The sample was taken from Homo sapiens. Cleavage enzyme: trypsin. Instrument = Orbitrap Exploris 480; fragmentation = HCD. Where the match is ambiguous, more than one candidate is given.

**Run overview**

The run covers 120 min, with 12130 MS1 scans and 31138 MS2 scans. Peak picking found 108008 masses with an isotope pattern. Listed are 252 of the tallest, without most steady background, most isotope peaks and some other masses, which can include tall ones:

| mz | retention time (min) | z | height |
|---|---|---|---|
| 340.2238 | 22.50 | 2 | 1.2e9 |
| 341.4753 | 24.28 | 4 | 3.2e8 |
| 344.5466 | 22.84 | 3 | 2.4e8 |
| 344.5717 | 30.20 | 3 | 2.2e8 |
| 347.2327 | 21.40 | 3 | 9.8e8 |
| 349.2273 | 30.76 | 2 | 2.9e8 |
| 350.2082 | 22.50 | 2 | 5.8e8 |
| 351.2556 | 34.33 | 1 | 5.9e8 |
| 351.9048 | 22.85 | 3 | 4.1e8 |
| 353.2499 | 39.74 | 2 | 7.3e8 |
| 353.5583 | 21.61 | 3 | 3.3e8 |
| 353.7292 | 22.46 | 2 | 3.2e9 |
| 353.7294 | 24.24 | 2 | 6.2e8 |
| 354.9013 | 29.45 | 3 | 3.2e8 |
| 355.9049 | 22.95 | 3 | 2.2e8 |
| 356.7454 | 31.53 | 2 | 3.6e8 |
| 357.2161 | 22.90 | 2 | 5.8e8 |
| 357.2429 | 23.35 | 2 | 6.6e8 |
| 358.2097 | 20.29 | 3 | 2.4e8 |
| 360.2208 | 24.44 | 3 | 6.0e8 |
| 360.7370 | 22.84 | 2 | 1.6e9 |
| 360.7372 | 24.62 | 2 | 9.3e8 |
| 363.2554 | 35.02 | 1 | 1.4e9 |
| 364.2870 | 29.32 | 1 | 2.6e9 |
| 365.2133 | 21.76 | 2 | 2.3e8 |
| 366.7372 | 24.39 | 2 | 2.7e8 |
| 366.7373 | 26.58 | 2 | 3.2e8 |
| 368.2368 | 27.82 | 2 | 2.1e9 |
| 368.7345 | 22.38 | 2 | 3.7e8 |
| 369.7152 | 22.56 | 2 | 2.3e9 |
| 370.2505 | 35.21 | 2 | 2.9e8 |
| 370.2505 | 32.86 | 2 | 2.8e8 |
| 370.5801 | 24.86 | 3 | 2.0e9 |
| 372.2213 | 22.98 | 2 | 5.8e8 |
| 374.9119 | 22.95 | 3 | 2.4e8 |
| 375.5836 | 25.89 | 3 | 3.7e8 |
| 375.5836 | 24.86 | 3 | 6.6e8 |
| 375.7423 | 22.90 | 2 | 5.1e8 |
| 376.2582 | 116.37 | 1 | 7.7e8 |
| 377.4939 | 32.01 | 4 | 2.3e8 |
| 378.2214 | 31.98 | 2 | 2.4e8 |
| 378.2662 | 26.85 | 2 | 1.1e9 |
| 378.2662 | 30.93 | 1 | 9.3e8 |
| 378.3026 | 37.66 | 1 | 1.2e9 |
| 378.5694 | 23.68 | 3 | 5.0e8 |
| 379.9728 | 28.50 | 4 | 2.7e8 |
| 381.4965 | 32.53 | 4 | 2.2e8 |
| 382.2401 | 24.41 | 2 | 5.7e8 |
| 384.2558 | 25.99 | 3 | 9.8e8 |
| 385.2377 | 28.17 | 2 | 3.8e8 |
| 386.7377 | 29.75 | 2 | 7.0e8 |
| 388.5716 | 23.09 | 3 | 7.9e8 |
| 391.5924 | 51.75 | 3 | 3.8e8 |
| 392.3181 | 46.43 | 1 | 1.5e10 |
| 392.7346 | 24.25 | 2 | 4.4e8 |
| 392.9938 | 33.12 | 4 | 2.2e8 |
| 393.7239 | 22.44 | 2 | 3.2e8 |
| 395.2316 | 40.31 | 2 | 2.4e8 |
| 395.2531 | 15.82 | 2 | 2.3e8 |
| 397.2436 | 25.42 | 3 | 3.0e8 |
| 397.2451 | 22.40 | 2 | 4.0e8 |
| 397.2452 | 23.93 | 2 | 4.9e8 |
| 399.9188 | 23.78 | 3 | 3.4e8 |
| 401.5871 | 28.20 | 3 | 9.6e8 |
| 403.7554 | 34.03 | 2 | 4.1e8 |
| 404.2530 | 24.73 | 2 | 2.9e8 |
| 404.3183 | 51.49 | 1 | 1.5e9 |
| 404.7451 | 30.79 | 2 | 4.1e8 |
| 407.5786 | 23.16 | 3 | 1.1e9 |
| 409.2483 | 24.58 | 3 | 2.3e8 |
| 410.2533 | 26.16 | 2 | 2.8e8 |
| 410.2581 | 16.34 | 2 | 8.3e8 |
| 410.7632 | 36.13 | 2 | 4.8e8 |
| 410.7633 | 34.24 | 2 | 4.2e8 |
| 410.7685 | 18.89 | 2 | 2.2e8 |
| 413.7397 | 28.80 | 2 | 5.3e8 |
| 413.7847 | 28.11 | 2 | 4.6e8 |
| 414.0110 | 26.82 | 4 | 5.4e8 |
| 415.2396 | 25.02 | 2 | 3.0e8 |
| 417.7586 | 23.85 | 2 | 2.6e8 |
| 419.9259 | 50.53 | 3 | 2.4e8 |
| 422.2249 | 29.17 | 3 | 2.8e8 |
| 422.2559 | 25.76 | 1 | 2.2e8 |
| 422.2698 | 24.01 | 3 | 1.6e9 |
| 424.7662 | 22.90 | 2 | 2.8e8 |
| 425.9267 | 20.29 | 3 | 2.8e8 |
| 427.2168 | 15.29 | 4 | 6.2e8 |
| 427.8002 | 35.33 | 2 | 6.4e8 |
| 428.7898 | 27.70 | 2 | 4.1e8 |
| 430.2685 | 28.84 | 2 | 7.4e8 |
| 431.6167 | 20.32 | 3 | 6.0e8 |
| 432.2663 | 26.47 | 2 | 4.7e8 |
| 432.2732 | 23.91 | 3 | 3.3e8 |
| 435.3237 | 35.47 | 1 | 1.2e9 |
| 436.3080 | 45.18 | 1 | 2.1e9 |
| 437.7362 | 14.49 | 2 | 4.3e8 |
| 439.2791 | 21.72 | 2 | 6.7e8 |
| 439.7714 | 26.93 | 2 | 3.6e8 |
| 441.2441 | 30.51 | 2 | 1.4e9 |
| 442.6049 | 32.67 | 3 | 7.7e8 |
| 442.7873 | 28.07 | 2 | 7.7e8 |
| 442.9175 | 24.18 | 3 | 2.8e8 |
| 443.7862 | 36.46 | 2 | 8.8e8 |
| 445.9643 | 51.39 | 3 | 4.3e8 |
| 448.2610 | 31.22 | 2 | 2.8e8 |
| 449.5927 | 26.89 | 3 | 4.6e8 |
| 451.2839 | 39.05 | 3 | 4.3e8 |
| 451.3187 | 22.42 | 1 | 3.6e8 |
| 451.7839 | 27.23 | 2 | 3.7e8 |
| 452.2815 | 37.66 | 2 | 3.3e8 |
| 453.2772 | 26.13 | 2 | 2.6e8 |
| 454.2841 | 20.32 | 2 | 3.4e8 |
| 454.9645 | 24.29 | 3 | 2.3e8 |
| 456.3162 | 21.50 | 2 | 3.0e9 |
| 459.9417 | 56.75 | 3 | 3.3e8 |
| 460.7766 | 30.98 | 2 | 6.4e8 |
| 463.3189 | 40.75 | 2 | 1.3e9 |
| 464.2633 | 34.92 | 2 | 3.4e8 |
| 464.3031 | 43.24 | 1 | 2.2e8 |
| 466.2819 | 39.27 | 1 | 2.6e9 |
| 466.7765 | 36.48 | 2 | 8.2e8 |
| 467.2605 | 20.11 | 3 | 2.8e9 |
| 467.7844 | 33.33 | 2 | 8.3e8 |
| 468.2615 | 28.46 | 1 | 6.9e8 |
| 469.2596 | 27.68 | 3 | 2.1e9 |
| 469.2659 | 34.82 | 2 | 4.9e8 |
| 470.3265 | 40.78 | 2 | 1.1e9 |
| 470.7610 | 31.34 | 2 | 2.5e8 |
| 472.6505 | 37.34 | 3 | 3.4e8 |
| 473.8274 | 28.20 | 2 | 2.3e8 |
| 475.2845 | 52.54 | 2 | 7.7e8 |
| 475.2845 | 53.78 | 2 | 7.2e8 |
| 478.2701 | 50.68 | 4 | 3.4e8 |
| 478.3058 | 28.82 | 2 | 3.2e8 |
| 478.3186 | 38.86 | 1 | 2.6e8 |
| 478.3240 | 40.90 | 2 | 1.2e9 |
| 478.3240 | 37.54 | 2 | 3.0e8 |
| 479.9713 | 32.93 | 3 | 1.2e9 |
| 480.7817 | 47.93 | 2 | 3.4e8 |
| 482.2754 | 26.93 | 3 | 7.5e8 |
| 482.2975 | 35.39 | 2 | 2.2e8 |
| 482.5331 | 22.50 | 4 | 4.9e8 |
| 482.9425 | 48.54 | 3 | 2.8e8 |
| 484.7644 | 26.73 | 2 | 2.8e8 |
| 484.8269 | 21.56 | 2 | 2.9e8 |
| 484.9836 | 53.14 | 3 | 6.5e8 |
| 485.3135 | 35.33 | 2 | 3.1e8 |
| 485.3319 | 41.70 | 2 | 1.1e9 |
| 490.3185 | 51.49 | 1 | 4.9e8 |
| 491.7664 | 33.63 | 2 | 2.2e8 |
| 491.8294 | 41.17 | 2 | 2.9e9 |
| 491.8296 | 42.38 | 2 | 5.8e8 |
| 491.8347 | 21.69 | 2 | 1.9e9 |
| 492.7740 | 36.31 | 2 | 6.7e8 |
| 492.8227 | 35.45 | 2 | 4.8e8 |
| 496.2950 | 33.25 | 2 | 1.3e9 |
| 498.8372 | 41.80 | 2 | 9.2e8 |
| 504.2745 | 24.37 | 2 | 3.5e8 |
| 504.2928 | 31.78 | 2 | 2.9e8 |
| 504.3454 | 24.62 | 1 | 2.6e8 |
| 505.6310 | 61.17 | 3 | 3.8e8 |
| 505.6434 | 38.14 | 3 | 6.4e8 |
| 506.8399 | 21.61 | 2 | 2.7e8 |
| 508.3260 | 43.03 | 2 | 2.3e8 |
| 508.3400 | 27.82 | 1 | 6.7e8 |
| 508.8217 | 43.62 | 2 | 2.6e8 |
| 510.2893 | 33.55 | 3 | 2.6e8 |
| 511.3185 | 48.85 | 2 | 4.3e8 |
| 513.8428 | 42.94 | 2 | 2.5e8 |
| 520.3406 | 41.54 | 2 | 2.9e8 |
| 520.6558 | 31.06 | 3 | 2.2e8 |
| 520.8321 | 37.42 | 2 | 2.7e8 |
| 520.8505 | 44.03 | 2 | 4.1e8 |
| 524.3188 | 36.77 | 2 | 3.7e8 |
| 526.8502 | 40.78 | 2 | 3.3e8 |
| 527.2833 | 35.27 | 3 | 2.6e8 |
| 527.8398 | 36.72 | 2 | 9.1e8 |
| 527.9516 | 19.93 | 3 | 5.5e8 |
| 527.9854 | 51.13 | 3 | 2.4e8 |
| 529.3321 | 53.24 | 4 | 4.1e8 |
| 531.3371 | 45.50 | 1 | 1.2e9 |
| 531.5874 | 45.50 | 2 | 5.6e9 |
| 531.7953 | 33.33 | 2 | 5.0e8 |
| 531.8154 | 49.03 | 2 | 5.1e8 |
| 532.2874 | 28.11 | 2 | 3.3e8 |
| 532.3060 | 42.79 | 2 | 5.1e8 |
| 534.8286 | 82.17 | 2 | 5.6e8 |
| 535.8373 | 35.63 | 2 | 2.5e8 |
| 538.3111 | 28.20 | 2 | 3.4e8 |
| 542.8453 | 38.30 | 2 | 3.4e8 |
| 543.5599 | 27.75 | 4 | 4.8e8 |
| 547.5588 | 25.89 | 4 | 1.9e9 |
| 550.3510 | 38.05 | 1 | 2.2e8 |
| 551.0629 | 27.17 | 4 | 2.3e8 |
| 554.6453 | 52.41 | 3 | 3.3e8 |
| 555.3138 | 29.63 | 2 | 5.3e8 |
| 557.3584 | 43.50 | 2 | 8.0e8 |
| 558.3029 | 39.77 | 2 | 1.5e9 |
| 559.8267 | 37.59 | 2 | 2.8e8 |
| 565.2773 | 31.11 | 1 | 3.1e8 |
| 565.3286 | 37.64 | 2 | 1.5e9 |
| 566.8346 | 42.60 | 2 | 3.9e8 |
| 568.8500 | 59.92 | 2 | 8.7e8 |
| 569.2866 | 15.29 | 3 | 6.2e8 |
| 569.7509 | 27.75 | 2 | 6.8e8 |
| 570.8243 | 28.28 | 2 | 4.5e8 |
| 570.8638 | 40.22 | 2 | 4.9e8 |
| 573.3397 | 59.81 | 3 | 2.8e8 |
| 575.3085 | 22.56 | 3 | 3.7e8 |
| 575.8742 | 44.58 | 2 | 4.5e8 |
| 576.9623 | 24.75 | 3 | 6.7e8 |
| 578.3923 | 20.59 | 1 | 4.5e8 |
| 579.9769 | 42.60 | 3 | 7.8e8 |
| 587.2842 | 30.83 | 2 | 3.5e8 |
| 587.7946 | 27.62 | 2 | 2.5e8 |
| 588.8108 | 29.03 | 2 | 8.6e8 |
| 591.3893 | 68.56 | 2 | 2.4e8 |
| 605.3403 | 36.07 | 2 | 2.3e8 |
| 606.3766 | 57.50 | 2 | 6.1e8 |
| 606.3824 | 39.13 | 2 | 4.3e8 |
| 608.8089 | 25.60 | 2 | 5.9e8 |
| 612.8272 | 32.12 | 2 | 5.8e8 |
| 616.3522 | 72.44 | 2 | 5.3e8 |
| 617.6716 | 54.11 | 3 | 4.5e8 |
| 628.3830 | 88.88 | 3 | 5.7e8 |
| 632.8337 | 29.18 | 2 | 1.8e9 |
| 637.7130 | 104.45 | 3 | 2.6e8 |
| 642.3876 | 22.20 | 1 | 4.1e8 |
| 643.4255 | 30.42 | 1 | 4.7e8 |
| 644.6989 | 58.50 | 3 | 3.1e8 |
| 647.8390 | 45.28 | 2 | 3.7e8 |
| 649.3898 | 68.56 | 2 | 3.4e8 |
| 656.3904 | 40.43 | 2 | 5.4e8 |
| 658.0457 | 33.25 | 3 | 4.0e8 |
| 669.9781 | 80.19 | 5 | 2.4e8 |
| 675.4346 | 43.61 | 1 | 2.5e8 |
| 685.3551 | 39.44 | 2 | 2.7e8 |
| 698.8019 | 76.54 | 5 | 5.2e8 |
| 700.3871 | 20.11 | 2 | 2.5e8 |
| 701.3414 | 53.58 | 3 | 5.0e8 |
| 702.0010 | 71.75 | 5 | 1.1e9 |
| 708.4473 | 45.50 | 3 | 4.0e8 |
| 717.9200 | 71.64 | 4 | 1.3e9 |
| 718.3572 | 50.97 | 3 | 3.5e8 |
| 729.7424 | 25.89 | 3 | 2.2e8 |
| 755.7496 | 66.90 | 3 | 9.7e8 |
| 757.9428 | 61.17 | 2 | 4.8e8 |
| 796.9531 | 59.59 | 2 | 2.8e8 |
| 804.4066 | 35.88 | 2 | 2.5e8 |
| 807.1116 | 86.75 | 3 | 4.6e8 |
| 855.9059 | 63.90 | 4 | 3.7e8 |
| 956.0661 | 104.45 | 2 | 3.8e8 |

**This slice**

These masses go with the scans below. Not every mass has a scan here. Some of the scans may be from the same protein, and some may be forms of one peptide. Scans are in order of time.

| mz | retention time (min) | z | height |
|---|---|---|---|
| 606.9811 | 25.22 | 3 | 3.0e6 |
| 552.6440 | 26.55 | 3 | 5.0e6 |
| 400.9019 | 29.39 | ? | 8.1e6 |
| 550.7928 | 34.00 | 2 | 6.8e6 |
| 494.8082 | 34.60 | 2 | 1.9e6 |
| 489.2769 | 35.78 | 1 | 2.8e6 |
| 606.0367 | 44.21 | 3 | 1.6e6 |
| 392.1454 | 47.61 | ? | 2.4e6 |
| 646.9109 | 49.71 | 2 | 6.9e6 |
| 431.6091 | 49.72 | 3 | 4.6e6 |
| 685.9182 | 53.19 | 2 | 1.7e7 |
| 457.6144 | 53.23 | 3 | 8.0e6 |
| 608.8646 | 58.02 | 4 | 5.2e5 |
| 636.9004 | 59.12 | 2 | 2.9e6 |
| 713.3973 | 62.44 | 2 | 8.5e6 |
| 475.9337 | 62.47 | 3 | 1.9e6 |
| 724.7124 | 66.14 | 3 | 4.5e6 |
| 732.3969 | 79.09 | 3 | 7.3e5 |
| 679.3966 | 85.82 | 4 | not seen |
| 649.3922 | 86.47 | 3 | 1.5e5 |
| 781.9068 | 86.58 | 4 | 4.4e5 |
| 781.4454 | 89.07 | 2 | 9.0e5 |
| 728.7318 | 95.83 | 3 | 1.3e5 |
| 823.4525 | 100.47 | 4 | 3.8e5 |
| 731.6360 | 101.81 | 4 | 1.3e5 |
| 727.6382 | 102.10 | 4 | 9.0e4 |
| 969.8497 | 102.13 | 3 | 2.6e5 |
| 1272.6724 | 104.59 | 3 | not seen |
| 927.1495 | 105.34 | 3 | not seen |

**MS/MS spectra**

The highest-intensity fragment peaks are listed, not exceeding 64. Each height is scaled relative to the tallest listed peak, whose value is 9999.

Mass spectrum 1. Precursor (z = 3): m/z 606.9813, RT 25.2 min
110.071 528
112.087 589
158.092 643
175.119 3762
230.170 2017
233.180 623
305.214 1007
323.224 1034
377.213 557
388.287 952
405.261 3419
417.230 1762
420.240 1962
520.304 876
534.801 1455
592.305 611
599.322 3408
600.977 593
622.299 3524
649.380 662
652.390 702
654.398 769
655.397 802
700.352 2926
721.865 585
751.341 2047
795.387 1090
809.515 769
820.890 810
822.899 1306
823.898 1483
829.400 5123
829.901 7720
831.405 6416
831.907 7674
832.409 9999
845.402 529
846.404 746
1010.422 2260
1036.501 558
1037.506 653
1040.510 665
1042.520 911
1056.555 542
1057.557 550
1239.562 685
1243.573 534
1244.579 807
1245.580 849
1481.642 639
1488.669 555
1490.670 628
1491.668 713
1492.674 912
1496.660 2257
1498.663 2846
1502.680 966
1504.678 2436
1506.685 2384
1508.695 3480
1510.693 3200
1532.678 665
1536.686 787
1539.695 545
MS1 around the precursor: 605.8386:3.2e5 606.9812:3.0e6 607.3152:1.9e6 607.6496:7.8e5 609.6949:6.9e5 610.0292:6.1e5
Candidates:
1. [TMTpro]-DSDESGDK[TMTpro]TTR (confidence 99%)
Peak identities:
m/z 112.087: R-NH3 immonium
m/z 158.092: y1-NH3
m/z 175.119: y1
m/z 305.214: cleaved tag
m/z 377.213: y3
m/z 405.261: y4++
m/z 420.240: b1
m/z 534.801: y7++
m/z 599.322: y8++
m/z 600.977: precursor-H2O+++
m/z 622.299: b3
m/z 649.380: int DK[TMTpro]T
m/z 700.352: y10++
m/z 721.865: b8++
m/z 751.341: b4
m/z 809.515: y4
m/z 1010.422: b7

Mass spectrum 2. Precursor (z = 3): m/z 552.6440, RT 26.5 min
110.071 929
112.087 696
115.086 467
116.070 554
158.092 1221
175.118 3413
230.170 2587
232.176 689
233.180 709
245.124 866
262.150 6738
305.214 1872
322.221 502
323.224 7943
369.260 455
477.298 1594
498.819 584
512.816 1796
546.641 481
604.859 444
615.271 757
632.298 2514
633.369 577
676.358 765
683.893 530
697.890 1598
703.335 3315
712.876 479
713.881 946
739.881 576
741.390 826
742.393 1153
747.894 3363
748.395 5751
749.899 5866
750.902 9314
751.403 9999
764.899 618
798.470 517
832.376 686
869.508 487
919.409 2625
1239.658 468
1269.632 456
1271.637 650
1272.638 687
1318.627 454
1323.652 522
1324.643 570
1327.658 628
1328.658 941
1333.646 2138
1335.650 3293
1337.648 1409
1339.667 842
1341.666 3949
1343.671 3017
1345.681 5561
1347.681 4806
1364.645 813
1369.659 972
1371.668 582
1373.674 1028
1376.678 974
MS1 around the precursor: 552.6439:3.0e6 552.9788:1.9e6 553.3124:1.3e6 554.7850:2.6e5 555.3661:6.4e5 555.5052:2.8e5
Candidates:
1. [TMTpro]-K[TMTpro]SEAPSGESR (confidence 99%)
Peak identities:
m/z 112.087: R-NH3 immonium
m/z 158.092: y1-NH3
m/z 175.118: y1
m/z 245.124: y2-NH3
m/z 262.150: y2
m/z 305.214: cleaved tag
m/z 369.260: b1++
m/z 477.298: b3++
m/z 512.816: b4++
m/z 546.641: precursor-H2O+++
m/z 604.859: b6++
m/z 615.271: y6-NH3
m/z 632.298: y6
m/z 633.369: b7++
m/z 697.890: b8++
m/z 703.335: y7
m/z 832.376: y8
m/z 919.409: y9

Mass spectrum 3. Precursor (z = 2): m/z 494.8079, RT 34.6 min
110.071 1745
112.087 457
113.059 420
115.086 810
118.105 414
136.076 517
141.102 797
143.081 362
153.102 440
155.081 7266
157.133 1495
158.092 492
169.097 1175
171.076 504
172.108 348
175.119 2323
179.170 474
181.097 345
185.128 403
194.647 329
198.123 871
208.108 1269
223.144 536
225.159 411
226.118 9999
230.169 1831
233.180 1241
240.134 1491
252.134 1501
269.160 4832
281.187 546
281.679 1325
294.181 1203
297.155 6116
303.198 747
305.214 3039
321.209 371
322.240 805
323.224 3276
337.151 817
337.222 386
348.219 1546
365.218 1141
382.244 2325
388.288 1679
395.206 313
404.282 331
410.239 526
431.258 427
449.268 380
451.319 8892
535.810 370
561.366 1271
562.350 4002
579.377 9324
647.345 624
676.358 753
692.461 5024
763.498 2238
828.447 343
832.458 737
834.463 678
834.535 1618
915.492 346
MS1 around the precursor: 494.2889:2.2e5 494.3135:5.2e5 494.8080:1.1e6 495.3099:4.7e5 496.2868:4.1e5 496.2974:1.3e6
Candidates:
1. GPAAIQK[TMTpro] (confidence 98%)
Peak identities:
m/z 115.086: int AA-CO
m/z 141.102: int PA-CO
m/z 143.081: int AA
m/z 155.081: b2
m/z 157.133: int AI-CO
m/z 169.097: int PA
m/z 185.128: int AI
m/z 198.123: a3
m/z 208.108: b3-H2O
m/z 226.118: b3
m/z 240.134: int PAA
m/z 269.160: a4
m/z 297.155: b4
m/z 305.214: cleaved tag
m/z 382.244: a5
m/z 410.239: b5
m/z 451.319: y1
m/z 561.366: y2-H2O
m/z 562.350: y2-NH3
m/z 579.377: y2
m/z 692.461: y3
m/z 763.498: y4
m/z 834.535: y5

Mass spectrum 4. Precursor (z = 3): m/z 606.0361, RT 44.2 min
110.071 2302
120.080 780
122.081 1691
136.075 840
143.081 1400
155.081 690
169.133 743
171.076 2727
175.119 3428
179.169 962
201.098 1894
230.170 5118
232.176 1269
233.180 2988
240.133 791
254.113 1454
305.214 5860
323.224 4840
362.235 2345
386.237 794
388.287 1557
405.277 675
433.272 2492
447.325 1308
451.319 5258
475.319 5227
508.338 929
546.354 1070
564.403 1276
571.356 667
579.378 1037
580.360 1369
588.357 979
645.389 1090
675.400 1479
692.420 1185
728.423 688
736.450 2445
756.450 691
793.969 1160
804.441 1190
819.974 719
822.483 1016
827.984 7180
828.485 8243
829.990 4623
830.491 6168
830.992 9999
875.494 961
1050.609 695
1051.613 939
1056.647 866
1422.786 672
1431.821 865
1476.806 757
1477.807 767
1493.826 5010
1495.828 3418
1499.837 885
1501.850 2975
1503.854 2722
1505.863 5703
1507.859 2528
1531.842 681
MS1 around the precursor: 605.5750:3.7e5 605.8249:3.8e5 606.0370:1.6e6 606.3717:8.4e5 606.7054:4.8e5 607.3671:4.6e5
Candidates:
1. [TMTpro]-QLEEK[TMTpro]EK[TMTpro] (confidence 90%)
Peak identities:
m/z 305.214: cleaved tag
m/z 405.277: a1
m/z 433.272: b1
m/z 451.319: y1
m/z 546.354: b2
m/z 571.356: y4++
m/z 580.360: y2
m/z 675.400: b3
m/z 692.420: y6++
m/z 804.441: b4

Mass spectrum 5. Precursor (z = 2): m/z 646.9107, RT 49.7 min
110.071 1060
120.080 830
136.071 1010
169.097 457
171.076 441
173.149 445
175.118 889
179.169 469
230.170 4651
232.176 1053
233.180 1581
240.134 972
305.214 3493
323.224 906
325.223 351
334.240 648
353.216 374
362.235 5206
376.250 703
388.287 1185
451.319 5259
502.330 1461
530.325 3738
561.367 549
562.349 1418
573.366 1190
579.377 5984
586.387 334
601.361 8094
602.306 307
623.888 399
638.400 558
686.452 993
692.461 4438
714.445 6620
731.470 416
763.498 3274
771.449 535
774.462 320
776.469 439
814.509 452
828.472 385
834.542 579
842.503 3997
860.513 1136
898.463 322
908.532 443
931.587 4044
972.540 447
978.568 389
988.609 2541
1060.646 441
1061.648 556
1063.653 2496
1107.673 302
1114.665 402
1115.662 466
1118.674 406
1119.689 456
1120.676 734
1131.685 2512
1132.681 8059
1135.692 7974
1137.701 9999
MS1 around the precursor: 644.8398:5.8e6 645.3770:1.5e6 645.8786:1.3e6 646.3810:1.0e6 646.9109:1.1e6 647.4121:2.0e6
Compared with scan 3, the neutral mass is about 304.21 Da heavier. The peaks in common include scan 3's y1, y2, y3, y4 and y5. Moved by the same mass: scan 3's b3 to 530.325, b4 to 601.361, b5 to 714.445.
Candidates:
1. [TMTpro]-GPAAIQK[TMTpro] (confidence 99%)
Peak identities:
m/z 169.097: int PA
m/z 240.134: int PAA
m/z 305.214: cleaved tag
m/z 334.240: a1
m/z 353.216: int PAAI
m/z 362.235: b1
m/z 451.319: y1
m/z 502.330: a3
m/z 530.325: b3
m/z 561.367: y2-H2O
m/z 562.349: y2-NH3
m/z 573.366: a4
m/z 579.377: y2
m/z 601.361: b4
m/z 638.400: precursor-NH3++
m/z 686.452: a5
m/z 692.461: y3
m/z 714.445: b5
m/z 763.498: y4
m/z 814.509: a6
m/z 834.542: y5
m/z 842.503: b6
m/z 931.587: y6

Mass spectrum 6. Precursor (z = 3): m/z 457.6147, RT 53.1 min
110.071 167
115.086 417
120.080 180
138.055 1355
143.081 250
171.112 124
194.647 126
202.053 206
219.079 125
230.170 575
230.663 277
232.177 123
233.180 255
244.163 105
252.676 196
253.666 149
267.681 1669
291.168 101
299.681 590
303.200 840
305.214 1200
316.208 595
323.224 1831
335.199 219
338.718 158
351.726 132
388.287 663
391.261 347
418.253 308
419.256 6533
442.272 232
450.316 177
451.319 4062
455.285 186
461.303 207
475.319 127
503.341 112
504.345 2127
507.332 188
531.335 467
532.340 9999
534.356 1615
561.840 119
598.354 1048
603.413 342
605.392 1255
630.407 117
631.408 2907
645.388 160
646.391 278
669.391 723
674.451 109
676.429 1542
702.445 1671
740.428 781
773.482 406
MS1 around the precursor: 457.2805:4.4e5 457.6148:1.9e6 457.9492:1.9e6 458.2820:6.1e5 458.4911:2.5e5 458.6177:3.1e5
Candidates:
1. [TMTpro]-NIVAAM[Oxidation]K[TMTpro] (confidence 99%)
Peak identities:
m/z 115.086: int AA-CO
m/z 143.081: int AA
m/z 171.112: int VA
m/z 219.079: int AM[Oxidation]
m/z 267.681: y2-CH4SO++
m/z 291.168: y2-NH3++
m/z 299.681: y2++
m/z 303.200: y3-CH4SO++
m/z 305.214: cleaved tag
m/z 335.199: y3++
m/z 391.261: a1
m/z 419.256: b1
m/z 451.319: y1
m/z 504.345: a2
m/z 532.340: b2
m/z 534.356: y2-CH4SO
m/z 598.354: y2
m/z 603.413: a3
m/z 605.392: y3-CH4SO
m/z 631.408: b3
m/z 669.391: y3
m/z 674.451: a4
m/z 676.429: y4-CH4SO
m/z 702.445: b4
m/z 740.428: y4
m/z 773.482: b5

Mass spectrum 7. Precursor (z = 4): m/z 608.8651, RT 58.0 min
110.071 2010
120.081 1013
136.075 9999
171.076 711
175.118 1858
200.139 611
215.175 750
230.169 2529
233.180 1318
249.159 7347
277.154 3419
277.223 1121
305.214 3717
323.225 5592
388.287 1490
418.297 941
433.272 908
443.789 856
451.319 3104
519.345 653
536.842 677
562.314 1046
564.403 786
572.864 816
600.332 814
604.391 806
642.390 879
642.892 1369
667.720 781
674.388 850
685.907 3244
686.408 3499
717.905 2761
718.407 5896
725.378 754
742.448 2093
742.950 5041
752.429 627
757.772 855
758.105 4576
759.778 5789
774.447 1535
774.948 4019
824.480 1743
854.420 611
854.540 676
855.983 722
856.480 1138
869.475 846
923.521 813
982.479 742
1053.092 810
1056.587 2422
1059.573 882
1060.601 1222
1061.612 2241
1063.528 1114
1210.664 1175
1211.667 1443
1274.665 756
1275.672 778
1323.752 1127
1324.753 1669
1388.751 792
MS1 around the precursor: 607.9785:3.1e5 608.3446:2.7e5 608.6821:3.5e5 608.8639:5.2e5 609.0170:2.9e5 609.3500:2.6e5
Candidates:
1. [TMTpro]-QEYEQLIAK[TMTpro]NRK[TMTpro] (confidence 99%)
Peak identities:
m/z 136.075: Y immonium
m/z 305.214: cleaved tag
m/z 433.272: b1
m/z 451.319: y1
m/z 562.314: b2
m/z 604.391: y5-NH3++
m/z 725.378: b3
m/z 854.420: b4
m/z 854.540: y9++
m/z 982.479: b5

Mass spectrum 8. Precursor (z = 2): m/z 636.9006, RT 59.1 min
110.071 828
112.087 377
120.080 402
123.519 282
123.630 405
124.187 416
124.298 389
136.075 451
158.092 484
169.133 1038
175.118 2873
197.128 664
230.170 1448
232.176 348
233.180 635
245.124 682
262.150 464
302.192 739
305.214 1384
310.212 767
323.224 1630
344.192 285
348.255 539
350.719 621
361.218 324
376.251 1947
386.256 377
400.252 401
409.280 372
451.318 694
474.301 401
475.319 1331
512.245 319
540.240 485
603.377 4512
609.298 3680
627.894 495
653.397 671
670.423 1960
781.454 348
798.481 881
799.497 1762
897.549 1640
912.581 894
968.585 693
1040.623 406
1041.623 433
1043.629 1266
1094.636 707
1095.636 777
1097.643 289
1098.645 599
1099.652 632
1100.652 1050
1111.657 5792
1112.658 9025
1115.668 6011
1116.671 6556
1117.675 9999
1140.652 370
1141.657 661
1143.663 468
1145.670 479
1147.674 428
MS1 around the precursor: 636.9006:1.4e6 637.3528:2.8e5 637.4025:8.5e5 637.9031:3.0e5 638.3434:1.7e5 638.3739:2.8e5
Candidates:
1. [TMTpro]-AVQPVLVSR (confidence 99%)
Peak identities:
m/z 112.087: R-NH3 immonium
m/z 158.092: y1-NH3
m/z 175.118: y1
m/z 245.124: y2-NH3
m/z 262.150: y2
m/z 305.214: cleaved tag
m/z 310.212: int PVL
m/z 344.192: y3-NH3
m/z 348.255: a1
m/z 361.218: y3
m/z 376.251: b1
m/z 409.280: int PVLV
m/z 474.301: y4
m/z 475.319: b2
m/z 603.377: b3
m/z 627.894: precursor-H2O++
m/z 653.397: y6-NH3
m/z 670.423: y6
m/z 781.454: y7-NH3
m/z 798.481: y7
m/z 799.497: b5
m/z 897.549: y8
m/z 912.581: b6

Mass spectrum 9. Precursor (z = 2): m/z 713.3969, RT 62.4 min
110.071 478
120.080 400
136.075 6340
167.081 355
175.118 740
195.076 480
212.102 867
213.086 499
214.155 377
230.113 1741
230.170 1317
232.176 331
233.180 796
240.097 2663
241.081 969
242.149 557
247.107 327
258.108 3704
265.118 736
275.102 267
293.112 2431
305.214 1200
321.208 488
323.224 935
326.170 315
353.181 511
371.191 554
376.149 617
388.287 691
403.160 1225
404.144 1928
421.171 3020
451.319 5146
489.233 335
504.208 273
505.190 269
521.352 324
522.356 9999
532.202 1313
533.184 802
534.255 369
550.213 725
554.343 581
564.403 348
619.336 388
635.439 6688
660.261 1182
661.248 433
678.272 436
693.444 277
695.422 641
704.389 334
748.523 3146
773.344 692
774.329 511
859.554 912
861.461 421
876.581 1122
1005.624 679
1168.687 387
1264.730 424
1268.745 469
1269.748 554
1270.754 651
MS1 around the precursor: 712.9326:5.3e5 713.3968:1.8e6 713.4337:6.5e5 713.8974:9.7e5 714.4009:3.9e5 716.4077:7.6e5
Candidates:
1. QEYEQLIAK[TMTpro] (confidence 99%)
Peak identities:
m/z 136.075: Y immonium
m/z 214.155: int QL-CO
m/z 230.113: a2
m/z 240.097: b2-H2O
m/z 241.081: b2-NH3
m/z 242.149: int QL
m/z 258.108: b2
m/z 265.118: int EY-CO
m/z 275.102: int EY-H2O
m/z 293.112: int EY
m/z 305.214: cleaved tag
m/z 353.181: int EQL-H2O
m/z 371.191: int EQL
m/z 403.160: b3-H2O
m/z 404.144: b3-NH3
m/z 421.171: b3
m/z 451.319: y1
m/z 522.356: y2
m/z 532.202: b4-H2O
m/z 533.184: b4-NH3
m/z 534.255: int YEQL
m/z 550.213: b4
m/z 635.439: y3
m/z 660.261: b5-H2O
m/z 661.248: b5-NH3
m/z 678.272: b5
m/z 704.389: precursor-H2O++
m/z 748.523: y4
m/z 773.344: b6-H2O
m/z 774.329: b6-NH3
m/z 859.554: y5-NH3
m/z 876.581: y5
m/z 1005.624: y6
m/z 1168.687: y7

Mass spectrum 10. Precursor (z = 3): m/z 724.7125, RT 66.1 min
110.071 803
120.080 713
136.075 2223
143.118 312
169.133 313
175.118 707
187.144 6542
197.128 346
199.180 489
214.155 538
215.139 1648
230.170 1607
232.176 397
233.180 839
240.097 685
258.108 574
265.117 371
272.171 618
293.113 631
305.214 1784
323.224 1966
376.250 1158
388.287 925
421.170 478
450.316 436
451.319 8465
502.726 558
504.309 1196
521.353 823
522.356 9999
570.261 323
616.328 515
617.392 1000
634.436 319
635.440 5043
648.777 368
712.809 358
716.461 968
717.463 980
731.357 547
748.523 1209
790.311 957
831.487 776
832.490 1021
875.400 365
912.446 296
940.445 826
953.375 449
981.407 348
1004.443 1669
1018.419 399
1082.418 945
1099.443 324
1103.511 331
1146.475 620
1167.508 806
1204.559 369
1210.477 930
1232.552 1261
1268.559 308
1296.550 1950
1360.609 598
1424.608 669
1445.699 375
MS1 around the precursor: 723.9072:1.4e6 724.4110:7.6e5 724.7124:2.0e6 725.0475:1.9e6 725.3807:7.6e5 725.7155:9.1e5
Against scan 9, the neutral mass is about 746.34 Da heavier. Recurring here: that scan's y1, y2, y3 and y4. Shifted by that mass: that scan's b2 to 1004.443 (b8 here), b3 to 1167.508 (b9 here), b4 to 1296.550 (b10 here), b5 to 1424.608 (b11 here).
Candidates:
1. TLNDM[Oxidation]RQEYEQLIAK[TMTpro] (confidence 99%)
Peak identities:
m/z 136.075: Y immonium
m/z 187.144: a2
m/z 197.128: b2-H2O
m/z 215.139: b2
m/z 240.097: int QE-H2O
m/z 258.108: int QE
m/z 265.117: int EY-CO
m/z 293.113: int EY
m/z 305.214: cleaved tag
m/z 421.170: int QEY
m/z 451.319: y1
m/z 502.726: b8++
m/z 522.356: y2
m/z 635.440: y3
m/z 648.777: b10++
m/z 712.809: b11++
m/z 748.523: y4
m/z 875.400: b7
m/z 940.445: b8-CH4SO
m/z 1004.443: b8
m/z 1103.511: b9-CH4SO
m/z 1167.508: b9
m/z 1232.552: b10-CH4SO
m/z 1268.559: a10
m/z 1296.550: b10
m/z 1360.609: b11-CH4SO
m/z 1424.608: b11

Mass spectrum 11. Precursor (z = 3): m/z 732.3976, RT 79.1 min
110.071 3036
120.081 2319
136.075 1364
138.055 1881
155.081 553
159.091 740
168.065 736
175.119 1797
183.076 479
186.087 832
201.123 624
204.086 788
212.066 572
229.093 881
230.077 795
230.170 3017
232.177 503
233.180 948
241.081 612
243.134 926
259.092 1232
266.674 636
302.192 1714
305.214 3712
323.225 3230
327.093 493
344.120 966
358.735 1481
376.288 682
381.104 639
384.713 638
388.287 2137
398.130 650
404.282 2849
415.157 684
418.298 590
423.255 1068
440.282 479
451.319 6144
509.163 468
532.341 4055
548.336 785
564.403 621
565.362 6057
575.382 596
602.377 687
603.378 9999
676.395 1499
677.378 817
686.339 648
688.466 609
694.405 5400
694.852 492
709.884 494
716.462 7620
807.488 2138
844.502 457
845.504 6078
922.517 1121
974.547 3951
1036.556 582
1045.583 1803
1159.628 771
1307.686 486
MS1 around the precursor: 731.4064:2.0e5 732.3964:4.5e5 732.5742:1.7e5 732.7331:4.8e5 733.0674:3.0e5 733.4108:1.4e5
Candidates:
1. [TMTpro]-VQALEEANNDLENK[TMTpro] (confidence 99%)
Peak identities:
m/z 186.087: int AN
m/z 229.093: int NN
m/z 230.077: int ND
m/z 241.081: int EE-H2O
m/z 243.134: int LE
m/z 259.092: int EE
m/z 305.214: cleaved tag
m/z 344.120: int NND
m/z 376.288: a1
m/z 404.282: b1
m/z 415.157: int ANND
m/z 451.319: y1
m/z 532.341: b2
m/z 548.336: y2-NH3
m/z 565.362: y2
m/z 575.382: a3
m/z 603.378: b3
m/z 676.395: y3-H2O
m/z 677.378: y3-NH3
m/z 688.466: a4
m/z 694.405: y3
m/z 716.462: b4
m/z 807.488: y4
m/z 845.504: b5
m/z 922.517: y5
m/z 974.547: b6
m/z 1036.556: y6
m/z 1045.583: b7
m/z 1159.628: b8

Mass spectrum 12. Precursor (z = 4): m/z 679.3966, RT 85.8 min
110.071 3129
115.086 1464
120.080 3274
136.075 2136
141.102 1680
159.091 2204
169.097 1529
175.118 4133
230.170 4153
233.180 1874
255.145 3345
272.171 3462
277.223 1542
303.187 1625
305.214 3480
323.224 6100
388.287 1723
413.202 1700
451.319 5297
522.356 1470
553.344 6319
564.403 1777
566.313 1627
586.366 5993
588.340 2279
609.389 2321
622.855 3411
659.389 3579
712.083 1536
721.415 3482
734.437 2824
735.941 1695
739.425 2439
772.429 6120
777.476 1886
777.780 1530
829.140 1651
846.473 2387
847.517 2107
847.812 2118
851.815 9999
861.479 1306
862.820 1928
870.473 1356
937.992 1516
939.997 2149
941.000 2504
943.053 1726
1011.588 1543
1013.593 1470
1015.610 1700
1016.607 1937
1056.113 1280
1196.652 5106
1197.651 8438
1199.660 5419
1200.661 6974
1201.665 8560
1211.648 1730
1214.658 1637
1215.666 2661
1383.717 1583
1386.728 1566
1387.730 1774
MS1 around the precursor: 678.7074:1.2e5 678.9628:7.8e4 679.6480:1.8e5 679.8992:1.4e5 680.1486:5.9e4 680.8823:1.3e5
Candidates:
1. [TMTpro]-GSRPQGPFLIADK[TMTpro]WPALPR (confidence 99%)
Peak identities:
m/z 120.080: F immonium
m/z 159.091: W immonium
m/z 175.118: y1
m/z 255.145: y2-NH3
m/z 272.171: y2
m/z 303.187: b3++
m/z 305.214: cleaved tag
m/z 553.344: y5
m/z 566.313: b8++
m/z 586.366: y7++
m/z 588.340: b3-NH3
m/z 622.855: b9++
m/z 659.389: b13+++
m/z 721.415: b14+++
m/z 735.941: y10++
m/z 739.425: y6
m/z 772.429: b12++
m/z 870.473: b6-NH3
m/z 943.053: y14++

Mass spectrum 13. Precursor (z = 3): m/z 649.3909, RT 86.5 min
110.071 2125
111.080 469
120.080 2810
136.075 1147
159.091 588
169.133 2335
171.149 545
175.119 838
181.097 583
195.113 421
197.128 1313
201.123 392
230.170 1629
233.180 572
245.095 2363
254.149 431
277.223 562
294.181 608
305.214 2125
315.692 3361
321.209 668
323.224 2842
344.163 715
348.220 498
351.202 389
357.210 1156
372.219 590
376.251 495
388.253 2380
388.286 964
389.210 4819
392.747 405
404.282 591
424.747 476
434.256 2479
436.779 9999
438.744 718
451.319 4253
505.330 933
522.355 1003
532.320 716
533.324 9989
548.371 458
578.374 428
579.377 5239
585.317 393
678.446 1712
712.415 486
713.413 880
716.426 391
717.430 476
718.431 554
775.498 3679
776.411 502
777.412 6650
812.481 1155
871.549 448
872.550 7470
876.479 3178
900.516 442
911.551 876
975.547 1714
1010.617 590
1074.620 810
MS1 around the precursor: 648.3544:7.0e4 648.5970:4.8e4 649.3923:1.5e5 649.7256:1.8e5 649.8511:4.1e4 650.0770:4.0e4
Candidates:
1. [TMTpro]-EVPM[Oxidation]VVVPPVGAK[TMTpro] (confidence 99%)
Peak identities:
m/z 169.133: int VP-CO
m/z 195.113: int PP
m/z 197.128: int VP
m/z 245.095: int PM[Oxidation]
m/z 254.149: int PVG
m/z 294.181: int VPP
m/z 305.214: cleaved tag
m/z 344.163: int VPM[Oxidation]
m/z 351.202: int PPVG
m/z 388.253: y5++
m/z 434.256: b1
m/z 436.779: y6++
m/z 451.319: y1
m/z 505.330: a2
m/z 522.355: y2
m/z 533.324: b2
m/z 579.377: y3
m/z 678.446: y4
m/z 713.413: b4-CH4SO
m/z 775.498: y5
m/z 777.412: b4
m/z 812.481: b5-CH4SO
m/z 872.550: y6
m/z 876.479: b5
m/z 911.551: b6-CH4SO
m/z 975.547: b6
m/z 1010.617: b7-CH4SO
m/z 1074.620: b7

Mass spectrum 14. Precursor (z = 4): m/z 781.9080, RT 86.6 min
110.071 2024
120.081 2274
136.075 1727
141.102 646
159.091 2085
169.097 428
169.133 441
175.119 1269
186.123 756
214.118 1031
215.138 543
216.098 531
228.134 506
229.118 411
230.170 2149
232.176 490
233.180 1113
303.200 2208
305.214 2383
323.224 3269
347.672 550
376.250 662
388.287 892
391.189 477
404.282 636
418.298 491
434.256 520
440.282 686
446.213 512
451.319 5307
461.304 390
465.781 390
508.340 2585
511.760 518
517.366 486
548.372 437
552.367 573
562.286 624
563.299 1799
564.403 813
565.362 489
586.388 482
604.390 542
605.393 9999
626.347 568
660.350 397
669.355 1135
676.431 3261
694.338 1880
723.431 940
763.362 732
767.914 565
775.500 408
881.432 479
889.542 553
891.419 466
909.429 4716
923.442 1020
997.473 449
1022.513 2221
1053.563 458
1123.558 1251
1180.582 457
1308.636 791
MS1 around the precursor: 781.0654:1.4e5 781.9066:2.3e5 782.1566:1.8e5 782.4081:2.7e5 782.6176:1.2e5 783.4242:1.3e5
Candidates:
1. [TMTpro]-EEMSQLTGQNSGDVNVEINVAPGK[TMTpro] (confidence 99%)
Peak identities:
m/z 141.102: int AP-CO
m/z 169.097: int AP
m/z 186.123: int VN-CO
m/z 214.118: int VN
m/z 215.138: int LT
m/z 216.098: int SQ
m/z 228.134: int IN
m/z 229.118: int VE
m/z 303.200: y3++
m/z 305.214: cleaved tag
m/z 434.256: b1
m/z 451.319: y1
m/z 508.340: y2
m/z 563.299: b2
m/z 605.393: y3
m/z 676.431: y4
m/z 694.338: b3
m/z 763.362: b4-H2O
m/z 775.500: y5
m/z 881.432: a5
m/z 889.542: y6
m/z 891.419: b5-H2O
m/z 909.429: b5
m/z 1022.513: b6
m/z 1123.558: b7
m/z 1180.582: b8
m/z 1308.636: b9

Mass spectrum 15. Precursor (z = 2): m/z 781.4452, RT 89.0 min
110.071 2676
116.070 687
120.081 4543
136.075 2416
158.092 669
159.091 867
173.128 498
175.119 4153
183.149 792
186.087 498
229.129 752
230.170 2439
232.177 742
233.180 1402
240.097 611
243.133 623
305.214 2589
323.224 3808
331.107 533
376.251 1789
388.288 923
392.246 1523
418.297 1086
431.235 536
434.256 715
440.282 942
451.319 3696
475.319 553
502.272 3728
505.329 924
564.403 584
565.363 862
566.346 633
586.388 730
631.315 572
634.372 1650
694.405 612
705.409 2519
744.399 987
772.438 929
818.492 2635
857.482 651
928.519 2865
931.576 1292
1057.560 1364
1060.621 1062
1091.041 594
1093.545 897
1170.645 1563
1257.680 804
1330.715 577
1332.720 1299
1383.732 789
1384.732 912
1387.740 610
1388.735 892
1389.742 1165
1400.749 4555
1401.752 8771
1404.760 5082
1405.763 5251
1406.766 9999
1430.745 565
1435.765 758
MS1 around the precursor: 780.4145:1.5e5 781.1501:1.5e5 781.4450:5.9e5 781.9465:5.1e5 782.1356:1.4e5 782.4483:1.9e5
Candidates:
1. [TMTpro]-SIEALLEAGQAR (confidence 99%)
Peak identities:
m/z 158.092: y1-NH3
m/z 175.119: y1
m/z 229.129: y2-NH3
m/z 305.214: cleaved tag
m/z 392.246: b1
m/z 431.235: y4
m/z 502.272: y5
m/z 505.329: b2
m/z 631.315: y6
m/z 634.372: b3
m/z 705.409: b4
m/z 744.399: y7
m/z 772.438: precursor-H2O++
m/z 818.492: b5
m/z 857.482: y8
m/z 928.519: y9
m/z 931.576: b6
m/z 1057.560: y10
m/z 1060.621: b7
m/z 1170.645: y11

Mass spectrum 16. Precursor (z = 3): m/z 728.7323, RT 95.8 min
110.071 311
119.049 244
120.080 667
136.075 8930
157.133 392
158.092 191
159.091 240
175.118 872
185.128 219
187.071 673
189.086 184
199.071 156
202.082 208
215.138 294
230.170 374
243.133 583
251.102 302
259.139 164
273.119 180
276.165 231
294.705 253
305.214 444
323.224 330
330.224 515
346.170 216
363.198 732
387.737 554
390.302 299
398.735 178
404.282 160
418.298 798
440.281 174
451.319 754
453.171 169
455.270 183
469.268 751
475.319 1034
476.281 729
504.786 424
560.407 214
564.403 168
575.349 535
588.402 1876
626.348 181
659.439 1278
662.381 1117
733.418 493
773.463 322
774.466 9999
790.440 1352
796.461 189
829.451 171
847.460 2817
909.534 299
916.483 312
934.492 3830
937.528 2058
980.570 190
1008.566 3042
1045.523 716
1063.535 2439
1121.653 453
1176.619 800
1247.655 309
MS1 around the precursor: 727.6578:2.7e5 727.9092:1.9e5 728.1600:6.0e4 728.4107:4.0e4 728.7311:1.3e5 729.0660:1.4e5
Candidates:
1. [TMTpro]-IGLADYALESGGASVISTR (confidence 99%)
Peak identities:
m/z 136.075: Y immonium
m/z 157.133: int LA-CO
m/z 158.092: y1-NH3
m/z 175.118: y1
m/z 185.128: int LA
m/z 187.071: int AD
m/z 189.086: int ST
m/z 202.082: int SGG
m/z 215.138: int LE-CO
m/z 243.133: int LE
m/z 259.139: y2-NH3
m/z 273.119: int SGGA
m/z 276.165: y2
m/z 305.214: cleaved tag
m/z 346.170: y3-NH3
m/z 363.198: y3
m/z 390.302: a1
m/z 418.298: b1
m/z 475.319: b2
m/z 476.281: y4
m/z 560.407: a3
m/z 575.349: y5
m/z 588.402: b3
m/z 659.439: b4
m/z 662.381: y6
m/z 733.418: y7
m/z 774.466: b5
m/z 790.440: y8
m/z 829.451: y9-H2O
m/z 847.460: y9
m/z 909.534: a6
m/z 916.483: y10-H2O
m/z 934.492: y10
m/z 937.528: b6
m/z 980.570: a7
m/z 1008.566: b7
m/z 1045.523: y11-H2O
m/z 1063.535: y11
m/z 1121.653: b8
m/z 1176.619: y12
m/z 1247.655: y13

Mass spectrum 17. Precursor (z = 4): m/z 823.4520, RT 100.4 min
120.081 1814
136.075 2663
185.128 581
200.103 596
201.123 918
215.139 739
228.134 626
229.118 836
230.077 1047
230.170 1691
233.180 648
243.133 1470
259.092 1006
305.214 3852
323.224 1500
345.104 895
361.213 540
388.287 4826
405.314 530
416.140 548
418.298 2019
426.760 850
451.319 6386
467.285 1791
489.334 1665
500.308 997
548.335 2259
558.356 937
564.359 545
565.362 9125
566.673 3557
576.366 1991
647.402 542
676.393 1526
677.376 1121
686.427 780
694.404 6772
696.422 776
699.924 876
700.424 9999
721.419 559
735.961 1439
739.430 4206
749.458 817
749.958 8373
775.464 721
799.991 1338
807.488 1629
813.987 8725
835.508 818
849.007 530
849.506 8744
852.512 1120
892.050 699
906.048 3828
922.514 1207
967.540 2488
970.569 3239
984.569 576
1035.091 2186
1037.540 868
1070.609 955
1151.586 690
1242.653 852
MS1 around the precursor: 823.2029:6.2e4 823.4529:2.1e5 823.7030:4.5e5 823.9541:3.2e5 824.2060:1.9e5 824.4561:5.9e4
Compared with scan 11, the neutral mass is about 1095.61 Da heavier. Recurring here: scan 11's y1, y2, y3, y4 and y5.
Candidates:
1. [TMTpro]-LASYLDK[TMTpro]VQALEEANN[Deamidated]DLENK[TMTpro] (confidence 90%)
2. [TMTpro]-LASYLDK[TMTpro]VQALEEAN[Deamidated]NDLENK[TMTpro] (confidence 5%)
The peaks do not settle the modification site.
Peak identities (first sequence):
m/z 136.075: Y immonium
m/z 185.128: int AL
m/z 200.103: int QA
m/z 201.123: int LD-CO
m/z 215.139: int LE-CO
m/z 228.134: int VQ
m/z 229.118: int LD
m/z 230.077: int NN[Deamidated]
m/z 243.133: int LE
m/z 259.092: int EE
m/z 305.214: cleaved tag
m/z 345.104: int NN[Deamidated]D
m/z 416.140: int ANN[Deamidated]D
m/z 418.298: b1
m/z 451.319: y1
m/z 489.334: b2
m/z 548.335: y2-NH3
m/z 558.356: b3-H2O
m/z 565.362: y2
m/z 576.366: b3
m/z 647.402: int DK[TMTpro]V
m/z 676.393: y3-H2O
m/z 677.376: y3-NH3
m/z 694.404: y3
m/z 700.424: b7++
m/z 721.419: b4-H2O
m/z 739.430: b4
m/z 749.958: b8++
m/z 775.464: int DK[TMTpro]VQ
m/z 807.488: y4
m/z 813.987: b9++
m/z 849.506: b10++
m/z 852.512: b5
m/z 906.048: b11++
m/z 922.514: y5
m/z 967.540: b6
m/z 970.569: b12++
m/z 1035.091: b13++
m/z 1037.540: y6
m/z 1070.609: b14++
m/z 1151.586: y7
m/z 1242.653: b17++

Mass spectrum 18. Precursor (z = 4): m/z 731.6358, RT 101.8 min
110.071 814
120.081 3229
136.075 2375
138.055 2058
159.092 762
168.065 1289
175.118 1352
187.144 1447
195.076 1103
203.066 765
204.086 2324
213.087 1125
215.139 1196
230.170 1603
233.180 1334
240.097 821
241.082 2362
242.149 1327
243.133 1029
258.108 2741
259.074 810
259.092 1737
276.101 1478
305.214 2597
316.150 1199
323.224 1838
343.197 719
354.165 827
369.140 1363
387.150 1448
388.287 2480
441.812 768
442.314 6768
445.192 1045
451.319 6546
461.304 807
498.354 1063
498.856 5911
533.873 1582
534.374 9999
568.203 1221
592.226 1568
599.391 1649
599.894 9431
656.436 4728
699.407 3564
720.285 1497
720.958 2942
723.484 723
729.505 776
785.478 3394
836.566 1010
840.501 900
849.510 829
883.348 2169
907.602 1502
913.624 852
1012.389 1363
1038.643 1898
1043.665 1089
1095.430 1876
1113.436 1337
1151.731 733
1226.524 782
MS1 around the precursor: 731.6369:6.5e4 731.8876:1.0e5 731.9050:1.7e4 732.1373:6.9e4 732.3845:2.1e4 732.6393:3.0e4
Candidates:
1. SDLEM[Oxidation]QYETLQEELMALK[TMTpro]K[TMTpro] (confidence 99%)
Peak identities:
m/z 136.075: Y immonium
m/z 187.144: int TL-CO
m/z 203.066: b2
m/z 215.139: int TL
m/z 240.097: int QE-H2O
m/z 241.082: int EE-H2O
m/z 242.149: int LQ
m/z 243.133: int LE
m/z 258.108: int QE
m/z 259.092: int EE
m/z 276.101: int M[Oxidation]Q
m/z 305.214: cleaved tag
m/z 316.150: b3
m/z 343.197: int TLQ
m/z 369.140: int QEE-H2O
m/z 387.150: int QEE
m/z 442.314: y2++
m/z 445.192: b4
m/z 451.319: y1
m/z 498.856: y3++
m/z 534.374: y4++
m/z 568.203: int EM[Oxidation]QY
m/z 592.226: b5
m/z 599.894: y5++
m/z 656.436: y6++
m/z 720.285: b6
m/z 720.958: y7++
m/z 785.478: y8++
m/z 840.501: y9-H2O++
m/z 849.510: y9++
m/z 883.348: b7
m/z 1012.389: b8
m/z 1095.430: b9-H2O
m/z 1113.436: b9
m/z 1226.524: b10

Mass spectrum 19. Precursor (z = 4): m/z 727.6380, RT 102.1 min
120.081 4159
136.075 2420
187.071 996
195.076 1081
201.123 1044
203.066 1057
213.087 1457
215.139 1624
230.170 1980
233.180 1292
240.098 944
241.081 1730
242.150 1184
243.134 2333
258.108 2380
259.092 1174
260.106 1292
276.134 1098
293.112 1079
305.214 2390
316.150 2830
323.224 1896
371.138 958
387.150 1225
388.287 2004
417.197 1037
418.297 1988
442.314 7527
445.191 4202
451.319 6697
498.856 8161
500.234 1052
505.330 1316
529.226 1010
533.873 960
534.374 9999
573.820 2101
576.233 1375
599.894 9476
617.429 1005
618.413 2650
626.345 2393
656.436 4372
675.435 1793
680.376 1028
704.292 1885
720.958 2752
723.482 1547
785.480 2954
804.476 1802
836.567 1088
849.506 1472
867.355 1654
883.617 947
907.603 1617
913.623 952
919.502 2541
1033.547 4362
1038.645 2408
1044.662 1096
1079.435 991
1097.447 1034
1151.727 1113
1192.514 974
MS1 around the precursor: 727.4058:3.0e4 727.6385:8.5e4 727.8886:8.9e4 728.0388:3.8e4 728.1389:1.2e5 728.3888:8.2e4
Compared with scan 18, the neutral mass is about 15.99 Da lighter. Shared peaks include that scan's y2++, y3++, y4++, y5++, y6++, y7++, y8++ and y9++. Shifted by that mass: that scan's b5 to 576.233, b6 to 704.292, b7 to 867.355, b9 to 1097.447.
Candidates:
1. SDLEMQYETLQEELMALK[TMTpro]K[TMTpro] (confidence 99%)
Peak identities:
m/z 136.075: Y immonium
m/z 203.066: b2
m/z 215.139: int TL
m/z 240.098: int QE-H2O
m/z 241.081: int EE-H2O
m/z 242.150: int LQ
m/z 243.134: int LE
m/z 258.108: int QE
m/z 259.092: int EE
m/z 260.106: int MQ
m/z 293.112: int YE
m/z 305.214: cleaved tag
m/z 316.150: b3
m/z 387.150: int QEE
m/z 417.197: a4
m/z 442.314: y2++
m/z 445.191: b4
m/z 451.319: y1
m/z 498.856: y3++
m/z 500.234: int LQEE
m/z 534.374: y4++
m/z 576.233: b5
m/z 599.894: y5++
m/z 617.429: int ALK[TMTpro]
m/z 656.436: y6++
m/z 704.292: b6
m/z 720.958: y7++
m/z 785.480: y8++
m/z 849.506: y9++
m/z 867.355: b7
m/z 883.617: y2
m/z 1079.435: b9-H2O
m/z 1097.447: b9
m/z 1192.514: b10-H2O

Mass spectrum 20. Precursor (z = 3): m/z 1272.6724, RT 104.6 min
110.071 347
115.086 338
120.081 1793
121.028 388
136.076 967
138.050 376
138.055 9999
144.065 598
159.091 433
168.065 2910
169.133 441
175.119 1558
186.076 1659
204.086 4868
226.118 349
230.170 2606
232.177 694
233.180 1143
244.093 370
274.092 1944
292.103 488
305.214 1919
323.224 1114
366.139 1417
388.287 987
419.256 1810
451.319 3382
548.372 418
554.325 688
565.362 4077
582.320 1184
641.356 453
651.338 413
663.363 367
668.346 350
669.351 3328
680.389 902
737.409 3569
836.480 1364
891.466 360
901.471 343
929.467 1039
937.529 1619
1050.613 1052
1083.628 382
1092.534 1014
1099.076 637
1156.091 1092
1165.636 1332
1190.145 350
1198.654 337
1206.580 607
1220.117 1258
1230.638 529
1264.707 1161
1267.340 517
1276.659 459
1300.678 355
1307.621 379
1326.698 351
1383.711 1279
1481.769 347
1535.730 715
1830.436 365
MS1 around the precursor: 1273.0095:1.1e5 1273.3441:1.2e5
Candidates:
1. [TMTpro]-NYSPYYNTIDDLK[TMTpro]DQIVDLTVGN[Deamidated]NK[TMTpro] (confidence 98%)
Peak identities:
m/z 136.076: Y immonium
m/z 244.093: int DQ
m/z 305.214: cleaved tag
m/z 419.256: b1
m/z 451.319: y1
m/z 554.325: a2
m/z 565.362: y2
m/z 582.320: b2
m/z 641.356: a3
m/z 651.338: b3-H2O
m/z 663.363: y3-NH3
m/z 669.351: b3
m/z 680.389: y3
m/z 737.409: y4
m/z 836.480: y5
m/z 901.471: a5
m/z 929.467: b5
m/z 937.529: y6
m/z 1050.613: y7
m/z 1083.628: y14++
m/z 1092.534: b6
m/z 1156.091: b14++
m/z 1165.636: y8
m/z 1190.145: y16-NH3++
m/z 1198.654: y16++
m/z 1206.580: b7
m/z 1220.117: b15++
m/z 1264.707: y9
m/z 1276.659: b16++
m/z 1307.621: b8
m/z 1383.711: b18++
m/z 1481.769: b20-H2O++
m/z 1535.730: b10

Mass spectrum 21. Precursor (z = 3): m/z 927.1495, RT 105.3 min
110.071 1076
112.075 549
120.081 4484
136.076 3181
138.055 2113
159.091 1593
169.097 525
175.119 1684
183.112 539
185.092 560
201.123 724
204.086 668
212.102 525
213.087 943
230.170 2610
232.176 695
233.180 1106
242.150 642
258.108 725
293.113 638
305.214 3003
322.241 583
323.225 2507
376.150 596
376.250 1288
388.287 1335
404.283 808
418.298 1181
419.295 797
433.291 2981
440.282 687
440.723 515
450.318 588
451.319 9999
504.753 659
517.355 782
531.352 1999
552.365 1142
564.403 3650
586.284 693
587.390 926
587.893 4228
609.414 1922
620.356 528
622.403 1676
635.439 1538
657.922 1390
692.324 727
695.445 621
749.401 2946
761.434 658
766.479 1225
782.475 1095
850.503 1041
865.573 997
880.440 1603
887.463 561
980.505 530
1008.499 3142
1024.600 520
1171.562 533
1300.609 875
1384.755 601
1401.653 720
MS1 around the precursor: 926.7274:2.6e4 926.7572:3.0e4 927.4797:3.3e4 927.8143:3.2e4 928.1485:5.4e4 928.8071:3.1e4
Candidates:
1. [TMTpro]-SDLEMQYETLQEELMALK[TMTpro] (confidence 99%)
Peak identities:
m/z 136.076: Y immonium
m/z 305.214: cleaved tag
m/z 440.282: y5++
m/z 451.319: y1
m/z 564.403: y2
m/z 620.356: b3
m/z 635.439: y3
m/z 749.401: b4
m/z 766.479: y4
m/z 880.440: b5
m/z 980.505: a6
m/z 1008.499: b6
m/z 1171.562: b7
m/z 1300.609: b8
m/z 1401.653: b9

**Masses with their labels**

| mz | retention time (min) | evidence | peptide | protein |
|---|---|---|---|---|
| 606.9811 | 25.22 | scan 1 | [TMTpro]-DSDESGDK[TMTpro]TTR | TOR1AIP1 (or a close relative) |
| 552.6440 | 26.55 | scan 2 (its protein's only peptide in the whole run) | [TMTpro]-K[TMTpro]SEAPSGESR | EIF3CL (or a close relative) (rests on one peptide) |
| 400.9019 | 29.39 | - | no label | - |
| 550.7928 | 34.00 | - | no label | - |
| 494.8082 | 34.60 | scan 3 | GPAAIQK[TMTpro] | KRT9 (or a close relative), a contaminant |
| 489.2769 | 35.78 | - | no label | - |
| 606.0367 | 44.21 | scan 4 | [TMTpro]-QLEEK[TMTpro]EK[TMTpro] | RRBP1 |
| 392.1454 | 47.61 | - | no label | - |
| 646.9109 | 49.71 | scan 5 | [TMTpro]-GPAAIQK[TMTpro] | KRT9 (or a close relative), a contaminant |
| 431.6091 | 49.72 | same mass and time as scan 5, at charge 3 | [TMTpro]-GPAAIQK[TMTpro] | KRT9 (or a close relative), a contaminant |
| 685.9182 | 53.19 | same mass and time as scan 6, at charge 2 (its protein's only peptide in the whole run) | [TMTpro]-NIVAAM[Oxidation]K[TMTpro] | BLVRB (rests on one peptide) |
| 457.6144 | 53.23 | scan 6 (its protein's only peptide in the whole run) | [TMTpro]-NIVAAM[Oxidation]K[TMTpro] | BLVRB (rests on one peptide) |
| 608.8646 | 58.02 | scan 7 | [TMTpro]-QEYEQLIAK[TMTpro]NRK[TMTpro] | KRT9 (or a close relative), a contaminant |
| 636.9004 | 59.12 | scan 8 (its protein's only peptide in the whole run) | [TMTpro]-AVQPVLVSR | LPCAT2 (rests on one peptide) |
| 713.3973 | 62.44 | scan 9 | QEYEQLIAK[TMTpro] | KRT9 (or a close relative), a contaminant |
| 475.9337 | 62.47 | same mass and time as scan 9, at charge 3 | QEYEQLIAK[TMTpro] | KRT9 (or a close relative), a contaminant |
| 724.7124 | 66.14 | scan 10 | TLNDM[Oxidation]RQEYEQLIAK[TMTpro] | KRT9 (or a close relative), a contaminant |
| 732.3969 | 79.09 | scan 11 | [TMTpro]-VQALEEANNDLENK[TMTpro] | KRT9 (or a close relative), a contaminant |
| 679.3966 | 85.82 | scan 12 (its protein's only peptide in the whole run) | [TMTpro]-GSRPQGPFLIADK[TMTpro]WPALPR | MMP9 (rests on one peptide) |
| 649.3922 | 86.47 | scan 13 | [TMTpro]-EVPM[Oxidation]VVVPPVGAK[TMTpro] | RRBP1 |
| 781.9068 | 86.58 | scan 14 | [TMTpro]-EEMSQLTGQNSGDVNVEINVAPGK[TMTpro] | KRT9 (or a close relative), a contaminant |
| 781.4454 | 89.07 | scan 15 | [TMTpro]-SIEALLEAGQAR | RRBP1 |
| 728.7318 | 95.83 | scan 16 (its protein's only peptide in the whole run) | [TMTpro]-IGLADYALESGGASVISTR | SUN2 (rests on one peptide) |
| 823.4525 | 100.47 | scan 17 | [TMTpro]-LASYLDK[TMTpro]VQALEEANN[Deamidated]DLENK[TMTpro] (site uncertain) | KRT9 (or a close relative), a contaminant |
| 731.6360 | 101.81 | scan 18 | SDLEM[Oxidation]QYETLQEELMALK[TMTpro]K[TMTpro] | KRT9 (or a close relative), a contaminant |
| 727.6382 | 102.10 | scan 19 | SDLEMQYETLQEELMALK[TMTpro]K[TMTpro] | KRT9 (or a close relative), a contaminant |
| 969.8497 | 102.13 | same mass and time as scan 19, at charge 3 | SDLEMQYETLQEELMALK[TMTpro]K[TMTpro] | KRT9 (or a close relative), a contaminant |
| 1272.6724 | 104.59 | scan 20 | [TMTpro]-NYSPYYNTIDDLK[TMTpro]DQIVDLTVGN[Deamidated]NK[TMTpro] | KRT9 (or a close relative), a contaminant |
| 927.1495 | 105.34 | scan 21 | [TMTpro]-SDLEMQYETLQEELMALK[TMTpro] | KRT9 (or a close relative), a contaminant |

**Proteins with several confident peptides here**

- Scans 3, 5, 7, 9, 10, 11, 14, 17, 18, 19, 20 and 21: 10 peptides of Keratin, type I cytoskeletal 9 (KRT9, P35527), a common contaminant. These scans cover residues 164-184, 193-224, 272-290, 294-317 and 322-339 of its 623 residues.
- Scans 4, 13 and 15: 3 peptides of Ribosome-binding protein 1 (RRBP1, Q9P2E9). These scans cover residues 176-188, 701-707 and 959-970 of its 1410 residues.